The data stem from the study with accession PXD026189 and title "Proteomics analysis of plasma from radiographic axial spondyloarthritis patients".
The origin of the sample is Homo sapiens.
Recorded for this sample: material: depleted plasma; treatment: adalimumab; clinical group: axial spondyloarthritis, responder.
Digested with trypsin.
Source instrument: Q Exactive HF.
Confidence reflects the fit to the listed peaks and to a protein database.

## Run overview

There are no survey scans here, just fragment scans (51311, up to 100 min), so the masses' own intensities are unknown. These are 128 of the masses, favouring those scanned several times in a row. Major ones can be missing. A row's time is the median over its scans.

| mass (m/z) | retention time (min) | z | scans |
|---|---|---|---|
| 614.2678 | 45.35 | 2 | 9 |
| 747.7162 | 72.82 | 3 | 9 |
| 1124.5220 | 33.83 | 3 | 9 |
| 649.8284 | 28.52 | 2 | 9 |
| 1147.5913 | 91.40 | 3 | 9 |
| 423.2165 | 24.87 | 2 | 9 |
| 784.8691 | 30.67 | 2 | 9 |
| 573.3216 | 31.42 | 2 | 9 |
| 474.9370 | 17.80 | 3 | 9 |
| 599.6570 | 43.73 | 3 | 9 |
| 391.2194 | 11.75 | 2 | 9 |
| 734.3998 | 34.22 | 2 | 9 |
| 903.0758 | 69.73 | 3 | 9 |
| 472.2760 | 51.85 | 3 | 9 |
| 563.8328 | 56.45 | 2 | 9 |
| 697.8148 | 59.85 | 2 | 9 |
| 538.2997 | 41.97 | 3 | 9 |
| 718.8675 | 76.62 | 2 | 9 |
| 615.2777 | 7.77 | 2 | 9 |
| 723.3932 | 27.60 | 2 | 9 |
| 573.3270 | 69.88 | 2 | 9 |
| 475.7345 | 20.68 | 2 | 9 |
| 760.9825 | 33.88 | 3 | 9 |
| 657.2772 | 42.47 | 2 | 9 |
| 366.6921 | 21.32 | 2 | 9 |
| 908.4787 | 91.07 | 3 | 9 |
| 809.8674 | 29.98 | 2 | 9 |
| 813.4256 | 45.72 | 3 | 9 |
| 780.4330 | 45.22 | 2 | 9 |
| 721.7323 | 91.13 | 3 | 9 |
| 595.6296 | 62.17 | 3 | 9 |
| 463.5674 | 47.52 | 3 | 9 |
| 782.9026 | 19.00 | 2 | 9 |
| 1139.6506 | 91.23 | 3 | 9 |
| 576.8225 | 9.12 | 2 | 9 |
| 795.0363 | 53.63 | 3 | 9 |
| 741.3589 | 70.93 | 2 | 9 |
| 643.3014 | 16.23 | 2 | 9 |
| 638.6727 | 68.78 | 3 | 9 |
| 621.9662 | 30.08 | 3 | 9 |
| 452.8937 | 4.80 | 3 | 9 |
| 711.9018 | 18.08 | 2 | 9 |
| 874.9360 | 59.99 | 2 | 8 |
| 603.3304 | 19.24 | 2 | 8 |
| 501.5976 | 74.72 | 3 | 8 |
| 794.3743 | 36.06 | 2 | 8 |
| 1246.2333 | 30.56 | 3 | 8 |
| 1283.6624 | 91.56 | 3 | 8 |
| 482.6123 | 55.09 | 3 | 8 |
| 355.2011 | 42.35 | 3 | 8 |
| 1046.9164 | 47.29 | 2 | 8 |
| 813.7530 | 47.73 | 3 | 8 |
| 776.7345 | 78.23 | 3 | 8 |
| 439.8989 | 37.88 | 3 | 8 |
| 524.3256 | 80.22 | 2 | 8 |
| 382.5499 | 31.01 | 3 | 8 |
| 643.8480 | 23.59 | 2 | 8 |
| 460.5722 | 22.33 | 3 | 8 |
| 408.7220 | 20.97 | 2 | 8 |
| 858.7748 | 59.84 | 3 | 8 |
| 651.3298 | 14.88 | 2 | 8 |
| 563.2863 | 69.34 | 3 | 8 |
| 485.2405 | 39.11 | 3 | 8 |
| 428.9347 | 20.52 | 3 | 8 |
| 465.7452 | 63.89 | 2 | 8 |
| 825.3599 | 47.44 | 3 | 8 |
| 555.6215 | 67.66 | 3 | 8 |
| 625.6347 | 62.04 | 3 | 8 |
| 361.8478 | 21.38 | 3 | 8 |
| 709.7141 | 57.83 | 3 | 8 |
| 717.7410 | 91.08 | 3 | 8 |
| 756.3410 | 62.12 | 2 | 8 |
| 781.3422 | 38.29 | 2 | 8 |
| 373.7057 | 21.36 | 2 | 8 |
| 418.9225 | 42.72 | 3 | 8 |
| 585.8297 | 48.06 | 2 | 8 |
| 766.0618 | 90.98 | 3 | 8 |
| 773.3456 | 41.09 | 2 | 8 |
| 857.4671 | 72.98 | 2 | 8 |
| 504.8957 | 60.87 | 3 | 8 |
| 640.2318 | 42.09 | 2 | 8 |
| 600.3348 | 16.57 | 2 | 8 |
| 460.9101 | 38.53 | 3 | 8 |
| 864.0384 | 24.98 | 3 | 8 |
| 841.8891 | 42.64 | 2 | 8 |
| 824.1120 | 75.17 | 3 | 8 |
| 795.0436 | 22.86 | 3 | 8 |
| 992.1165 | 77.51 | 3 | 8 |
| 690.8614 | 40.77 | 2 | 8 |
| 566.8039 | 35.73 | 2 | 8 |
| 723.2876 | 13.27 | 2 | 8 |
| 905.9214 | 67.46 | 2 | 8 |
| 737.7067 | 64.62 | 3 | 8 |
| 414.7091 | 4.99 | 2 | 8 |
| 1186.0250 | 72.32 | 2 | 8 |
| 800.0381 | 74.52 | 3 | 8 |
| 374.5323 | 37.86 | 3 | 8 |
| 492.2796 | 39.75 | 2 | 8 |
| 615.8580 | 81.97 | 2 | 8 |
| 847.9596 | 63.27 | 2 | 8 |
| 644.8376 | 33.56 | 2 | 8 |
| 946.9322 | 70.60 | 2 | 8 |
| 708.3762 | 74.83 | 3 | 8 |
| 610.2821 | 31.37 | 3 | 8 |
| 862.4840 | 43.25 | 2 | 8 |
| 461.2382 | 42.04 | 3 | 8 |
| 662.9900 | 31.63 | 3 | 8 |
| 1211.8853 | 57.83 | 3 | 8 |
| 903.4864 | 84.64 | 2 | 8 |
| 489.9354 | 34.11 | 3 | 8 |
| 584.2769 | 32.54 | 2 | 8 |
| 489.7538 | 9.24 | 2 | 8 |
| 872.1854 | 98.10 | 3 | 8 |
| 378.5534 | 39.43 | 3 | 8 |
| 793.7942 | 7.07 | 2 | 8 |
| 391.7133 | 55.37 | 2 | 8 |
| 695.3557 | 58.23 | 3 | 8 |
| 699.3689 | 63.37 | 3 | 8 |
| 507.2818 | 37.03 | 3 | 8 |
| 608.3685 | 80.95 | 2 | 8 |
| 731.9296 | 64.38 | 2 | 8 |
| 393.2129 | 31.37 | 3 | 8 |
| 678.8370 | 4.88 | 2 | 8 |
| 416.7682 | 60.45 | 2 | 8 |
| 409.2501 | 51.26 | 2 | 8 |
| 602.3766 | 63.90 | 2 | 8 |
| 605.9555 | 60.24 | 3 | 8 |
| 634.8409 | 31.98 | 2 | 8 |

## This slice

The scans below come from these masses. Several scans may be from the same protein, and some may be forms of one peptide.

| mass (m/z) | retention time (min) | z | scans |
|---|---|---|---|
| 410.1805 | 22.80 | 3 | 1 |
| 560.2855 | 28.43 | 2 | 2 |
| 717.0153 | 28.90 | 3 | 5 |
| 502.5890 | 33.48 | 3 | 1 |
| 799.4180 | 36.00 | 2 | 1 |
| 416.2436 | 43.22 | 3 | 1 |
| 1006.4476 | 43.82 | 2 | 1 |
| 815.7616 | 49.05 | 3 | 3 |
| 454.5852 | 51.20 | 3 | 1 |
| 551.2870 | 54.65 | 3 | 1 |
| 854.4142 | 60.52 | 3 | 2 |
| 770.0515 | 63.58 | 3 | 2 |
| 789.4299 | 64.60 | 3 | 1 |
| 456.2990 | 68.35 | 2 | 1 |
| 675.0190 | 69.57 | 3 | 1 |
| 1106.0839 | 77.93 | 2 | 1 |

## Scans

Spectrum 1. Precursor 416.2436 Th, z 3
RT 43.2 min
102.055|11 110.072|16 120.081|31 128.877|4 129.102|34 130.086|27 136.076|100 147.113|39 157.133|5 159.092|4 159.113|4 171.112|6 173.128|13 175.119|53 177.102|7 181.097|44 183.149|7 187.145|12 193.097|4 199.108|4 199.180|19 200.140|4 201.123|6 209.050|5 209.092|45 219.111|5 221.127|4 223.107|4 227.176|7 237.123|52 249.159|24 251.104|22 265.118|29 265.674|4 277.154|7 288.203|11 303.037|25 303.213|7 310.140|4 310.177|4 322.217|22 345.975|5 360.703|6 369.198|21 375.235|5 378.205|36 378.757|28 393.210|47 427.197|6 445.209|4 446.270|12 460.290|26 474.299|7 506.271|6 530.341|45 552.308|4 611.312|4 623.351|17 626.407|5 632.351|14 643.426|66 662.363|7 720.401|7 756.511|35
Fragment matches:
175.119  y1 +R
303.213  y2 +K
530.341  y4 +NI
265.674  y4^2
643.426  y5 +L
322.217  y5^2
756.511  y6 +I
378.757  y6^2
460.290  y7^2 +Y
200.140  y3-NH3^2
209.092  b2-H2O
310.140  b3-H2O
102.055  a1
199.108  a2
378.205  int(TYI)
136.076  Y immonium
Best candidate: EPTYILNIKR
Assignment confidence: near certain
Protein: Apolipoprotein B-100 (APOB, P04114)

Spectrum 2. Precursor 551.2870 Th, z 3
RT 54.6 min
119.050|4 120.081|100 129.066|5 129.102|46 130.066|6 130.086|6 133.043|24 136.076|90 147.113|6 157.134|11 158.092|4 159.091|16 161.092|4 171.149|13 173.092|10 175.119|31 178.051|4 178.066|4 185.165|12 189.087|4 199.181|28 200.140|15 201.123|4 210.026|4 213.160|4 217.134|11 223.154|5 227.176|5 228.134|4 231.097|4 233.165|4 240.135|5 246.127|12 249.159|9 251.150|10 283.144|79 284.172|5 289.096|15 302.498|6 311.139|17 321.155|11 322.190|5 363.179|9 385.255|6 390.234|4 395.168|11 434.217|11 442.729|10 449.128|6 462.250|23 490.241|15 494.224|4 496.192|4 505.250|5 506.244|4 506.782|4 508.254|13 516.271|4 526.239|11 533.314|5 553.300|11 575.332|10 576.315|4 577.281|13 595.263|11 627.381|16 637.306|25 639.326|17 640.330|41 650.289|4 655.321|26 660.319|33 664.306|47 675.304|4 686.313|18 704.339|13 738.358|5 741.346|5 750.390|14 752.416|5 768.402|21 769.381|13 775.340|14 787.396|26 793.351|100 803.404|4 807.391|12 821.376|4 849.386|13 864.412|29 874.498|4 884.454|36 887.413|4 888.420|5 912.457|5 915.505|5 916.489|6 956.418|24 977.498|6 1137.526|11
Fragment matches:
147.113  y1 +K
390.234  y3 +KN[+0.9840]
553.300  y4 +Y
640.330  y5 +S
787.396  y6 +F
884.454  y7 +P
442.729  y7^2
395.168  b3 +EQH
508.254  b4 +L
655.321  b5 +F
768.402  b6 +L
129.102  y1-H2O
130.086  y1-NH3
769.381  y6-H2O
434.217  y7-NH3^2
490.241  b4-H2O
637.306  b5-H2O
750.390  b6-H2O
494.224  int(SYKN[+0.9840])
120.081  F immonium
136.076  Y immonium
Best candidate: EQHLFLPFSYKN[+0.9840]K
Assignment confidence: likely
Protein: Apolipoprotein B-100 (APOB, P04114), if the peptide is right

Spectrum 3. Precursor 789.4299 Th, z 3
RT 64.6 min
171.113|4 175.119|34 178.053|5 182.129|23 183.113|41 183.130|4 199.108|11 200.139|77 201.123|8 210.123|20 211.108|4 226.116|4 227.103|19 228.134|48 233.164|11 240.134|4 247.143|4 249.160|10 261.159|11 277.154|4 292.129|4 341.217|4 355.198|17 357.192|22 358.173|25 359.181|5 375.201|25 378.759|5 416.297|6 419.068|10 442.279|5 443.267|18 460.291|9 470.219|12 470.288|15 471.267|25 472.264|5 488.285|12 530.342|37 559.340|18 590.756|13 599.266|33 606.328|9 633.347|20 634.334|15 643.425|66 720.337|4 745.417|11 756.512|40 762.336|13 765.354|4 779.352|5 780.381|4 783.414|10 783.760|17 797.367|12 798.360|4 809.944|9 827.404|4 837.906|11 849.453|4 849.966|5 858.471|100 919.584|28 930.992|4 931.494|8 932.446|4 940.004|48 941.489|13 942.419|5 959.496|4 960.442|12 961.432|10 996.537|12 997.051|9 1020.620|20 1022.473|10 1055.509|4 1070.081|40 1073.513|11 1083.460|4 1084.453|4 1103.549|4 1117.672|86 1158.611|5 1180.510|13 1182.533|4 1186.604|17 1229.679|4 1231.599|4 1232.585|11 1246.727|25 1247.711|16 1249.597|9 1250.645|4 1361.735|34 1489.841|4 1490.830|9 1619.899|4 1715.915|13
Against scan 1, the neutral mass is about 1119.56 Da heavier. The peaks in common include that scan's y1, y4, y5, y6, y6^2 and y7^2.
Fragment matches:
175.119  y1 +R
416.297  y3 +IK
530.342  y4 +N
643.425  y5 +L
756.512  y6 +I
378.759  y6^2
919.584  y7 +Y
460.291  y7^2
1020.620  y8 +T
1117.672  y9 +P
559.340  y9^2
1246.727  y10 +E
1361.735  y11 +D
1489.841  y12 +K
745.417  y12^2
809.944  y13^2 +E
1715.915  y14 +P
858.471  y14^2
940.004  y15^2 +Y
996.537  y16^2 +L
1070.081  y17^2 +F
228.134  b2 +QV
375.201  b3 +F
488.285  b4 +L
1249.597  b10
1229.679  y10-NH3
849.453  y14-H2O^2
849.966  y14-NH3^2
930.992  y15-H2O^2
931.494  y15-NH3^2
210.123  b2-H2O
211.108  b2-NH3
357.192  b3-H2O
358.173  b3-NH3
471.267  b4-NH3
633.347  b5-H2O
634.334  b5-NH3
1103.549  b9-NH3
1231.599  b10-H2O
1232.585  b10-NH3
797.367  b13-NH3^2
200.139  a2
783.414  p-H2O^3
783.760  p-NH3^3
171.113  int(PT-CO)
199.108  int(PT)
227.103  int(PE)
233.164  int(FL-CO)
247.143  int(VF)
249.160  int(LY-CO)
261.159  int(FL)
277.154  int(LY)
341.217  int(ILN)
355.198  int(PEK)
599.266  int(PEKDE)
Best candidate: QVFLYPEKDEPTYILNIKR
Assignment confidence: near certain
Protein: Apolipoprotein B-100 (APOB, P04114)

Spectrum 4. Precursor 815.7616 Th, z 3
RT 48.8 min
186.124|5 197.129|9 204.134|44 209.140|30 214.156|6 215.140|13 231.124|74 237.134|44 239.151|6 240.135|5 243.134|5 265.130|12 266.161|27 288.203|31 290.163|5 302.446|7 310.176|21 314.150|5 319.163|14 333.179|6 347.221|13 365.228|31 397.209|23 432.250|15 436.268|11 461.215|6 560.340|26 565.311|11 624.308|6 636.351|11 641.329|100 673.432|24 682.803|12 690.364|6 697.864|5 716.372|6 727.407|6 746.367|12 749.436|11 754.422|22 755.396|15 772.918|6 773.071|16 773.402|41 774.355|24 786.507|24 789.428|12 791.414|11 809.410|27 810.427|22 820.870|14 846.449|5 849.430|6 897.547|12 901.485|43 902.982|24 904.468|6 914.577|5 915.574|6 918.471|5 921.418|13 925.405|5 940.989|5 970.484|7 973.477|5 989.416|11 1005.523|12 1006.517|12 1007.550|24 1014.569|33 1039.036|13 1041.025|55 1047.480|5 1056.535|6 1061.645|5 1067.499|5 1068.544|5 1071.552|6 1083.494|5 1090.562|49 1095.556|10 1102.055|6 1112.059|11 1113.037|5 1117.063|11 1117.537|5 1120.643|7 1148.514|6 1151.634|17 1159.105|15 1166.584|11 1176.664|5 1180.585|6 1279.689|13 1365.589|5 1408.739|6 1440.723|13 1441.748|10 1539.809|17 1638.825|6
Fragment matches:
310.176  y2 +YK
397.209  y3 +S
641.329  y5 +PF
754.422  y6 +L
901.485  y7 +F
1014.569  y8 +L
1151.634  y9 +H
1279.689  y10 +Q
1408.739  y11 +E
940.989  y15^2
1005.523  y16^2 +E
1041.025  y17^2 +A
1090.562  y18^2 +V
1159.105  y19^2 +H
773.071  y19^3
266.161  b2 +KH
365.228  b3 +V
436.268  b4 +A
565.311  b5 +E
636.351  b6 +A
749.436  b7 +I
1166.584  b10 +C[+57.0215]KE
716.372  b12^2 +QH
772.918  b13^2 +L
846.449  b14^2 +F
902.982  b15^2 +L
1068.544  b18^2 +PFS
624.308  y5-NH3
347.221  b3-H2O
773.402  y19^3+i
Best candidate: KHVAEAIC[+57.0215]KEQHLFLPFSYK
Assignment confidence: near certain
Protein: Apolipoprotein B-100 (APOB, P04114)
Likely co-fragmented peptide: QLKEHAVEGDC[+57.0215]DFQLLKLDGK, 3+, precursor 815.08. Ions: y2 204.134, y3 319.163, y4 432.250, y5 560.340, y7 786.507, y9 1061.645, y10 1176.664

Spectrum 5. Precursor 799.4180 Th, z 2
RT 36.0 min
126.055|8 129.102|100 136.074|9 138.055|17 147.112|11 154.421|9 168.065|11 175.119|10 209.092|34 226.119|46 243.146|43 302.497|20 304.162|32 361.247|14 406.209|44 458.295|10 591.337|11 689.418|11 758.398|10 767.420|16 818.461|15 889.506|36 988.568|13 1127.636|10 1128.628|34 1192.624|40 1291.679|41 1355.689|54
Fragment matches:
147.112  y1 +K
361.247  y3 +TL
591.337  y5 +TQ[+0.9840]
818.461  y7 +QV
889.506  y8 +A
988.568  y9 +V
1192.624  y11 +GM[+15.9949]
1355.689  y12 +Y
243.146  b2 +NK
406.209  b3 +Y
129.102  y1-H2O
1128.628  y11-CH4SO
226.119  b2-NH3
767.420  p-CH4SO^2
136.074  Y immonium
Best candidate: NKYGM[+15.9949]VAQVTQ[+0.9840]TLK
Assignment confidence: toss-up
Alternative assignments: NKYGM[+15.9949]VAQ[+0.9840]VTQTLK (toss-up)
Protein: Apolipoprotein B-100 (APOB, P04114)

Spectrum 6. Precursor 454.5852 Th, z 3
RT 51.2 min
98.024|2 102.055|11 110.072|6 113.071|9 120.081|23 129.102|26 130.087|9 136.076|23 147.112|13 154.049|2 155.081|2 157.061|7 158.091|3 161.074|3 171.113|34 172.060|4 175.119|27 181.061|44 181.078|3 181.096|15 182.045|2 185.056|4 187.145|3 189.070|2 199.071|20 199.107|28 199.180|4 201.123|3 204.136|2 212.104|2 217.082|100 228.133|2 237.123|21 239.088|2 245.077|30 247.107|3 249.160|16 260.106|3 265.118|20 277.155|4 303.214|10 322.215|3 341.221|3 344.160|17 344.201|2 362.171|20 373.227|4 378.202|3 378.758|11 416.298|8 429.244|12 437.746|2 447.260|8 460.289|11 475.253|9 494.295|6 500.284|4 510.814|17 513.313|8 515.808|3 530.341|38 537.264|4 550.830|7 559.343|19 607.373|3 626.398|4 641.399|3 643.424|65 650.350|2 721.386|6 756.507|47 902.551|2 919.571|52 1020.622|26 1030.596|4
Relative to scan 1, the neutral mass is about 115.02 Da heavier. Recurring here: scan 1's y1, y2, y4, y5, y5^2, y6, y6^2 and y7^2.
Fragment matches:
175.119  y1 +R
303.214  y2 +K
416.298  y3 +I
530.341  y4 +N
643.424  y5 +L
322.215  y5^2
756.507  y6 +I
378.758  y6^2
919.571  y7 +Y
460.289  y7^2
1020.622  y8 +T
510.814  y8^2
559.343  y9^2 +P
373.227  y9^3
245.077  b2 +DE
158.091  y1-NH3
513.313  y4-NH3
626.398  y5-NH3
902.551  y7-NH3
550.830  y9-NH3^2
217.082  a2
171.113  int(PT-CO)
181.096  int(PT-H2O)
199.107  int(PT)
228.133  int(LN)
237.123  int(TY-CO)
247.107  int(TY-H2O)
249.160  int(YI-CO)
265.118  int(TY)
277.155  int(YI)
341.221  int(ILN)
344.160  int(PTY-H2O)
362.171  int(PTY)
378.202  int(TYI)
475.253  int(PTYI)
102.055  E immonium
136.076  Y immonium
Best candidate: DEPTYILNIKR
Assignment confidence: near certain
Protein: Apolipoprotein B-100 (APOB, P04114)

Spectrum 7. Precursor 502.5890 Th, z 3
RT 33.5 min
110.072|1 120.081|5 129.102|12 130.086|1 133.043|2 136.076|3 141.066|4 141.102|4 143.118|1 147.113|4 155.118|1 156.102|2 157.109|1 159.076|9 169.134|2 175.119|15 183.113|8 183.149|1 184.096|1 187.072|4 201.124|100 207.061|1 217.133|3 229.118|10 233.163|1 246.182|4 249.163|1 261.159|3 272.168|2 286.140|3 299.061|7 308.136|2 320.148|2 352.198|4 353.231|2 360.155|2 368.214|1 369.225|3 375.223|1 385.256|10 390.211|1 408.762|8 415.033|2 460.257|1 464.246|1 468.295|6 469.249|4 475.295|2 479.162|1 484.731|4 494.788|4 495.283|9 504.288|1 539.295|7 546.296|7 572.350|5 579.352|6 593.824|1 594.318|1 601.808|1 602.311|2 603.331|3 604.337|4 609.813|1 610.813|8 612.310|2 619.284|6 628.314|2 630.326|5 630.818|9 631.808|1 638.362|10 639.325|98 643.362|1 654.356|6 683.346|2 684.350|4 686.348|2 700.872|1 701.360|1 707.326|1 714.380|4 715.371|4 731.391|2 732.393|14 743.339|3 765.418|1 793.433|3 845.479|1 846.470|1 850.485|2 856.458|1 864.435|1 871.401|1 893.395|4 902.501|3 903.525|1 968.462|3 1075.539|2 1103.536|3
Fragment matches:
175.119  y1 +R
385.256  y3 +PI
408.762  y6^2 +RFK
546.296  y8^2 +C[+57.0215]D
610.813  y9^2 +Q[+0.9840]
639.325  y10^2 +G
464.246  y11^3 +L
229.118  b2 +DL
286.140  b3 +G
157.109  y1-H2O
601.808  y9-H2O^2
630.326  y10-H2O^2
630.818  y10-NH3^2
201.124  a2
159.076  int(GQ[+0.9840]-CO)
187.072  int(GQ[+0.9840])
120.081  F immonium
133.043  C(cam) immonium
602.311  y9-H2O^2+i
Best candidate: DLGQ[+0.9840]C[+57.0215]DRFKPIR
Assignment confidence: near certain
Protein: Apolipoprotein B-100 (APOB, P04114)

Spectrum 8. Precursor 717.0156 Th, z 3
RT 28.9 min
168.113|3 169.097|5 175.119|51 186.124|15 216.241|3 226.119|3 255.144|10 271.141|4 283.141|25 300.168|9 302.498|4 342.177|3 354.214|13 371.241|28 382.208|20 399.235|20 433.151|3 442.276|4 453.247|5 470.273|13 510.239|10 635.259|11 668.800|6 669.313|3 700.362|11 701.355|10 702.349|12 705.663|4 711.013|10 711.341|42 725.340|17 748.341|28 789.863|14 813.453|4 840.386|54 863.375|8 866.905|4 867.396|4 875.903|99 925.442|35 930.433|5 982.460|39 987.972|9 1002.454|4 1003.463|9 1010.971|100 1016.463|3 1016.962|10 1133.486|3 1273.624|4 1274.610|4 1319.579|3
Fragment matches:
175.119  y1 +R
635.259  y5
748.341  y6 +L
863.375  y7 +D
510.239  y8^2 +R
668.800  y11^2 +STE
725.340  y12^2 +I
789.863  y13^2 +E
840.386  y14^2 +T
875.903  y15^2 +A
925.442  y16^2 +V
982.460  y17^2 +N
1010.971  y18^2 +G
186.124  b2 +KG
300.168  b3 +N
399.235  b4 +V
470.273  b5 +A
700.362  b7 +TE
813.453  b8 +I
701.355  b13^2
987.972  b18^2
433.151  y3-NH3
866.905  y15-H2O^2
867.396  y15-NH3^2
168.113  b2-H2O
169.097  b2-NH3
283.141  b3-NH3
382.208  b4-NH3
453.247  b5-NH3
371.241  a4
442.276  a5
711.013  p-H2O^3
711.341  p-NH3^3
271.141  int(GNV)
342.177  int(GNVA)
Best candidate: KGNVATEISTERDLGQC[+57.0215]DR
Assignment confidence: near certain
Protein: Apolipoprotein B-100 (APOB, P04114)

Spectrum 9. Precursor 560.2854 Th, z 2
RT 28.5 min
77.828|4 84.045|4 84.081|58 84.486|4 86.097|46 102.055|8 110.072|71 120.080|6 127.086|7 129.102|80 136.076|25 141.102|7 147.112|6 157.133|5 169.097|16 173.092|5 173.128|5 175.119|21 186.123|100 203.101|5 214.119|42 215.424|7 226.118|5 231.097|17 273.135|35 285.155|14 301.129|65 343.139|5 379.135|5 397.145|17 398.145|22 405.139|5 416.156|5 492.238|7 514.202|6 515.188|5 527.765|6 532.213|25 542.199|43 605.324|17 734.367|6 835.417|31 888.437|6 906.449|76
Fragment matches:
175.119  y1 +R
492.238  y4 +STE
605.324  y5 +I
734.367  y6 +E
835.417  y7 +T
906.449  y8 +A
214.119  b2 +NV
285.155  b3 +A
888.437  y8-H2O
186.123  a2
84.045  E-H2O immonium
86.097  L/I immonium
102.055  E immonium
Best candidate: NVATEISTER
Assignment confidence: near certain
Protein: Apolipoprotein B-100 (APOB, P04114)

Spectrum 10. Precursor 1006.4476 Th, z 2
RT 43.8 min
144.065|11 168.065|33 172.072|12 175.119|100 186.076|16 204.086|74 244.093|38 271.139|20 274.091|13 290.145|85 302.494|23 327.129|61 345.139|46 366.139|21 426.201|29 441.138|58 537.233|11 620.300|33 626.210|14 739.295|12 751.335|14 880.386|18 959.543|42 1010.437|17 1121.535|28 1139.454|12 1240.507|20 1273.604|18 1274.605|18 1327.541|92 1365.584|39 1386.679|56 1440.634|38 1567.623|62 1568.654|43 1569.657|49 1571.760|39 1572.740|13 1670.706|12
Fragment matches:
175.119  y1 +R
290.145  y2 +D
441.138  y3 +C[+47.9847]
626.210  y5 +GQ
739.295  y6 +L
1010.437  y8 +RD
1139.454  y9 +E
1240.507  y10 +T
1327.541  y11 +S
1440.634  y12 +I
1569.657  y13 +E
1670.706  y14 +T
172.072  b2 +GN
271.139  b3 +V
1273.604  b12
1386.679  b13 +L
1571.760  b15 +GQ
426.201  b5-NH3
1274.605  b12+i
Best candidate: GNVATEISTERDLGQC[+47.9847]DR
Assignment confidence: very likely
Protein: Apolipoprotein B-100 (APOB, P04114)

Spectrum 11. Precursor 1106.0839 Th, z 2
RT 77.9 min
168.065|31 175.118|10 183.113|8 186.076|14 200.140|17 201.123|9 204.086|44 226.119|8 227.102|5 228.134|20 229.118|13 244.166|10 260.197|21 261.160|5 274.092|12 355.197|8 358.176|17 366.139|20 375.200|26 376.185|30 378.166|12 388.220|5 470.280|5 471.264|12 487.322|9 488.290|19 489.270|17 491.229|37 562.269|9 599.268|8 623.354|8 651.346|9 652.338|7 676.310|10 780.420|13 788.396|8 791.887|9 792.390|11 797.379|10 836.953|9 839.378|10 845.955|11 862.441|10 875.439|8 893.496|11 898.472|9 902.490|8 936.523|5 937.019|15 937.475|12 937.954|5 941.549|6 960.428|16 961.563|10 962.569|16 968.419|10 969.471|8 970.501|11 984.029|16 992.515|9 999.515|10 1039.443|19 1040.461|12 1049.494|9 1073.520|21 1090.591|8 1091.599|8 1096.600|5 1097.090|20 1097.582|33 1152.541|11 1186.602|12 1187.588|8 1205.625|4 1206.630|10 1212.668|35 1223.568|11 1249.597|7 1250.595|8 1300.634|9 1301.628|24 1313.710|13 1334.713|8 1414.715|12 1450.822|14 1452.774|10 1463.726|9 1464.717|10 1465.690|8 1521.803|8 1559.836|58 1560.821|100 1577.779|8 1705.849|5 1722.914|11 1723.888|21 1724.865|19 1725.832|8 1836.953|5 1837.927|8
Fragment matches: -
Best candidate: not identified

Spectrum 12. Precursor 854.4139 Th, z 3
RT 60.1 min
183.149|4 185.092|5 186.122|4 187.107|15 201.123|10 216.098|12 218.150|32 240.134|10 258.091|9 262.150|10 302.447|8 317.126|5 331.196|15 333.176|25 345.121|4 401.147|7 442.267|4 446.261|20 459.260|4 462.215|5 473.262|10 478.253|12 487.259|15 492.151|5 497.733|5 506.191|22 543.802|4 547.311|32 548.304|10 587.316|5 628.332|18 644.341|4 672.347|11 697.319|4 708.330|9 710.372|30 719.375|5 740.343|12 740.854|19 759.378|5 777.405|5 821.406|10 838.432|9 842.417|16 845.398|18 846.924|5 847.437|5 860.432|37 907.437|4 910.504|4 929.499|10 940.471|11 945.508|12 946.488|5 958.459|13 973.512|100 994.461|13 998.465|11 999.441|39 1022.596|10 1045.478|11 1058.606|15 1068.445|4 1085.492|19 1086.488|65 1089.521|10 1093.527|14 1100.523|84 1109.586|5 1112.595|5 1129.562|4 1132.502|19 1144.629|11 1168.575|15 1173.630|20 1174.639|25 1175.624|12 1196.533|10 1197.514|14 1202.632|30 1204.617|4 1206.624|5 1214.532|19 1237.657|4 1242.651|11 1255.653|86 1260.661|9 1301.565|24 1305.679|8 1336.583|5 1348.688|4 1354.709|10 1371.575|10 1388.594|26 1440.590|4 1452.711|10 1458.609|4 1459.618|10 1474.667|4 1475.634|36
Fragment matches:
218.150  y2 +AK
333.176  y3 +D
446.261  y4 +L
547.311  y5 +T
710.372  y6 +Y
838.432  y7 +Q
998.465  y8 +C[+57.0215]
1085.492  y9 +S
1214.532  y10 +Q[+0.9840]
1301.565  y11 +S
1388.594  y12 +S
1475.634  y13 +S
462.215  b4
672.347  b6 +PL
759.378  b7 +S
860.432  b8 +T
973.512  b9 +L
487.259  b9^2
543.802  b10^2 +I
1173.630  b11 +S
587.316  b11^2
1260.661  b12 +S
201.123  y2-NH3
821.406  y7-NH3
1196.533  y10-H2O
1197.514  y10-NH3
1371.575  y12-NH3
1458.609  y13-NH3
842.417  b8-H2O
478.253  b9-H2O^2
1022.596  b10-CH4SO
1242.651  b12-H2O
999.441  b18-NH3^2
1174.639  b11+i
Best candidate: GM[+15.9949]TRPLSTLISSSQ[+0.9840]SC[+57.0215]QYTLDAK
Assignment confidence: likely
Alternative assignments: GM[+15.9949]TRPLSTLISSSQSC[+57.0215]Q[+0.9840]YTLDAK (long shot)
Protein: Apolipoprotein B-100 (APOB, P04114)

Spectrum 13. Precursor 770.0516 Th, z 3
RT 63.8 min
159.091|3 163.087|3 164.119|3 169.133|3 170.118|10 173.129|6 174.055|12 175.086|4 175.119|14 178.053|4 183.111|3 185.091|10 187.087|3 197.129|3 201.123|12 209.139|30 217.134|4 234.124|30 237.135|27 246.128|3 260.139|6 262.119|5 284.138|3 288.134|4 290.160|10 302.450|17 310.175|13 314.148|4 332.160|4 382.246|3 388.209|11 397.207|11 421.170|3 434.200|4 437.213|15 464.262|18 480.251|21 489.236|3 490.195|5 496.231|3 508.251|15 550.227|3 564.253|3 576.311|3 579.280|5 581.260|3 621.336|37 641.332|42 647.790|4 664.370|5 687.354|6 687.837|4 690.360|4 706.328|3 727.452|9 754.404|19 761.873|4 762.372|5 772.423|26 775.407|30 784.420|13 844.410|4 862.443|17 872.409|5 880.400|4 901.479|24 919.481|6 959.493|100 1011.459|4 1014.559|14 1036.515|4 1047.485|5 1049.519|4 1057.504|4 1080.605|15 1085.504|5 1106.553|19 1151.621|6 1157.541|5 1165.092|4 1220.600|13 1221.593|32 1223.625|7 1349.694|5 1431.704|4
Compared with scan 4, this peptide measures about 137.13 Da lighter. Shared peaks include scan 4's y2, y3, y5, y7, y8 and y9.
Fragment matches:
310.175  y2 +YK
397.207  y3 +S
641.332  y5 +PF
754.404  y6 +L
901.479  y7 +F
1014.559  y8 +L
1151.621  y9 +H
576.311  y9^2
844.410  y13^2
1036.515  y17^2
237.135  b2 +HV
437.213  b4 +AE
508.251  b5 +A
621.336  b6 +I
1157.541  b10
647.790  b11^2 +H
290.160  b3-H2O
1011.459  b9-H2O
209.139  a2
314.148  int(PFS-H2O)
332.160  int(PFS)
Best candidate: HVAEAIC[+47.9847]KEQHLFLPFSYK
Assignment confidence: likely
Protein: Apolipoprotein B-100 (APOB, P04114), if the peptide is right

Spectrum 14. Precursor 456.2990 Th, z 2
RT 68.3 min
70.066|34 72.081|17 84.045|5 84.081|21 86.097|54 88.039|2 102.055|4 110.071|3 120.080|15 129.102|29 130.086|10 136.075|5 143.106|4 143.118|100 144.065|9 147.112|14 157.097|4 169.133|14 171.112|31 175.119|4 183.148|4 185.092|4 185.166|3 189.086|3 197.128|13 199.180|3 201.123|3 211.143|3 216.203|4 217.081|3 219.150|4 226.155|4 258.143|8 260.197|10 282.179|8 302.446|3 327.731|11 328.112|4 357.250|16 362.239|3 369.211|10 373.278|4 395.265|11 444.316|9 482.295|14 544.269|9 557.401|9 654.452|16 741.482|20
Fragment matches:
147.112  y1 +K
260.197  y2 +I
373.278  y3 +L
444.316  y4 +A
557.401  y5 +L
654.452  y6 +P
327.731  y6^2
741.482  y7 +S
171.112  b2 +GI
258.143  b3 +S
129.102  y1-H2O
130.086  y1-NH3
362.239  y7-H2O^2
143.118  a2
157.097  int(SP-CO)
183.148  int(PL-CO)
185.092  int(SP)
201.123  int(IS)
211.143  int(PL)
282.179  int(PLA)
369.211  int(SPLA)
395.265  int(PLAL)
70.066  P immonium
84.081  K-NH3 immonium
86.097  L/I immonium
Best candidate: GISPLALIK
Assignment confidence: near certain
Protein: Apolipoprotein B-100 (APOB, P04114)

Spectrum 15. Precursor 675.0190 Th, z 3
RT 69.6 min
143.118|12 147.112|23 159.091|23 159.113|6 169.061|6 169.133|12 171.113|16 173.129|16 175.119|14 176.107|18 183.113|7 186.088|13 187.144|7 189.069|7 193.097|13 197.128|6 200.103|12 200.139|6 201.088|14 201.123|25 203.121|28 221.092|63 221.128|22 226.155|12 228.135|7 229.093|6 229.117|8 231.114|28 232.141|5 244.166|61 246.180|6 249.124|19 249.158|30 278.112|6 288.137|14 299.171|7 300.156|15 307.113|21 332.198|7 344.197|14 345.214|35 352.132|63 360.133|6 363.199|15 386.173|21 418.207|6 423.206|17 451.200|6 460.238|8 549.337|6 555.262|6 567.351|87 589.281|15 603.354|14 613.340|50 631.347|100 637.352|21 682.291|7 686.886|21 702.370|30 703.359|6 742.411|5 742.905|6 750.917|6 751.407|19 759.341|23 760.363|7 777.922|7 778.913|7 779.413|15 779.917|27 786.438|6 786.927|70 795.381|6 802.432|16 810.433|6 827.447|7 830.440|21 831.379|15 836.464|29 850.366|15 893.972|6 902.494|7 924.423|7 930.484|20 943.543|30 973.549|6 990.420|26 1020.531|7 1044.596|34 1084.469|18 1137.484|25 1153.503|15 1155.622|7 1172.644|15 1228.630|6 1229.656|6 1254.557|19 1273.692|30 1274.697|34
Fragment matches:
147.112  y1 +K
244.166  y2 +P
345.214  y3 +T
460.238  y4 +D
589.281  y5 +E
702.370  y6 +L
943.543  y8 +LK
1044.596  y9 +T
1172.644  y10 +Q
1273.692  y11 +T
637.352  y11^2
686.886  y12^2 +V
751.407  y13^2 +Q[+0.9840]
786.927  y14^2 +A
836.464  y15^2 +V
930.484  y17^2 +GM
221.092  b2 +YG
352.132  b3 +M
451.200  b4 +V
226.155  y2-H2O
1155.622  y10-NH3
742.411  y13-H2O^2
777.922  y14-H2O^2
827.447  y15-H2O^2
193.097  a2
423.206  a4
288.137  int(GMV)
300.156  int(VAQ[+0.9840])
742.905  y13-H2O^2+i
1274.697  y11+i
Best candidate: YGMVAQ[+0.9840]VTQTLKLEDTPK
Assignment confidence: near certain
Protein: Apolipoprotein B-100 (APOB, P04114)

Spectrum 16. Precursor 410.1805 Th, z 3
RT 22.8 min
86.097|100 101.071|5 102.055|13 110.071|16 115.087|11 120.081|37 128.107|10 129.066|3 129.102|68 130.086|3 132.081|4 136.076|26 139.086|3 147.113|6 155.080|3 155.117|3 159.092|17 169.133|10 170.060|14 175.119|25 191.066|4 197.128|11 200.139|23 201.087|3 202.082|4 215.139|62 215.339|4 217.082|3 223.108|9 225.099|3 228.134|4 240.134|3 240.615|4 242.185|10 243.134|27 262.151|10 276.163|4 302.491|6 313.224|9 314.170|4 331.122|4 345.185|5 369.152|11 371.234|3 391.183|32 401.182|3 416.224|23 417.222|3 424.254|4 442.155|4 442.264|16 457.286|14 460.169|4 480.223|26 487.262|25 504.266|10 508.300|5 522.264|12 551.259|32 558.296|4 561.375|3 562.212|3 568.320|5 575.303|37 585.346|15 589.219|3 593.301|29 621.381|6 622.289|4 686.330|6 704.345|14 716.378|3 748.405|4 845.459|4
Fragment matches:
175.119  y1 +R
262.151  y2 +S
480.223  y4 +AM[+15.9949]
240.615  y4^2
551.259  y5 +A
202.082  b2 +NS
331.122  b3 +E
460.169  b4 +E
345.185  y3-CH4SO
416.224  y4-CH4SO
487.262  y5-CH4SO
558.296  y6-CH4SO
442.155  b4-H2O
589.219  b5-H2O
102.055  E immonium
120.081  F immonium
Best candidate: NSEEFAAAM[+15.9949]SR
Assignment confidence: near certain
Protein: Apolipoprotein B-100 (APOB, P04114)

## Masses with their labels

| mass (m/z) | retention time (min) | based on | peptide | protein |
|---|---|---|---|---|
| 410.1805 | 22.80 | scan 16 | NSEEFAAAM[+15.9949]SR | APOB |
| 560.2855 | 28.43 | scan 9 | NVATEISTER | APOB |
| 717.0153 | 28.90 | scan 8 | KGNVATEISTERDLGQC[+57.0215]DR | APOB |
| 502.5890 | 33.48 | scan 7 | DLGQ[+0.9840]C[+57.0215]DRFKPIR | APOB |
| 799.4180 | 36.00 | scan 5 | NKYGM[+15.9949]VAQVTQ[+0.9840]TLK (site uncertain) | APOB |
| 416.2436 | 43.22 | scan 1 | EPTYILNIKR | APOB |
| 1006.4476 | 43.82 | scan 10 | GNVATEISTERDLGQC[+47.9847]DR | APOB |
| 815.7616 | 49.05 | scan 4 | KHVAEAIC[+57.0215]KEQHLFLPFSYK | APOB |
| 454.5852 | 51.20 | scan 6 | DEPTYILNIKR | APOB |
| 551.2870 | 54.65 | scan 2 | EQHLFLPFSYKN[+0.9840]K (uncertain) | APOB, if the peptide is right |
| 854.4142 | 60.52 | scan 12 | GM[+15.9949]TRPLSTLISSSQ[+0.9840]SC[+57.0215]QYTLDAK (site uncertain) | APOB |
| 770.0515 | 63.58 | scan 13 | HVAEAIC[+47.9847]KEQHLFLPFSYK (uncertain) | APOB, if the peptide is right |
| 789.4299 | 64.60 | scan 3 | QVFLYPEKDEPTYILNIKR | APOB |
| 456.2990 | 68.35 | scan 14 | GISPLALIK | APOB |
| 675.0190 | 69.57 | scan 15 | YGMVAQ[+0.9840]VTQTLKLEDTPK | APOB |
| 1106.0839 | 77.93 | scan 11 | unassigned | - |

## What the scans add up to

- Scans 1, 3, 4, 5, 6, 7, 8, 9, 10, 12, 14, 15 and 16: 13 peptides of Apolipoprotein B-100 (APOB, P04114). These scans cover residues 118-128, 140-158, 196-219, 221-252 and 254-293 of its 4563 residues. Scans 2 and 13 may belong here too.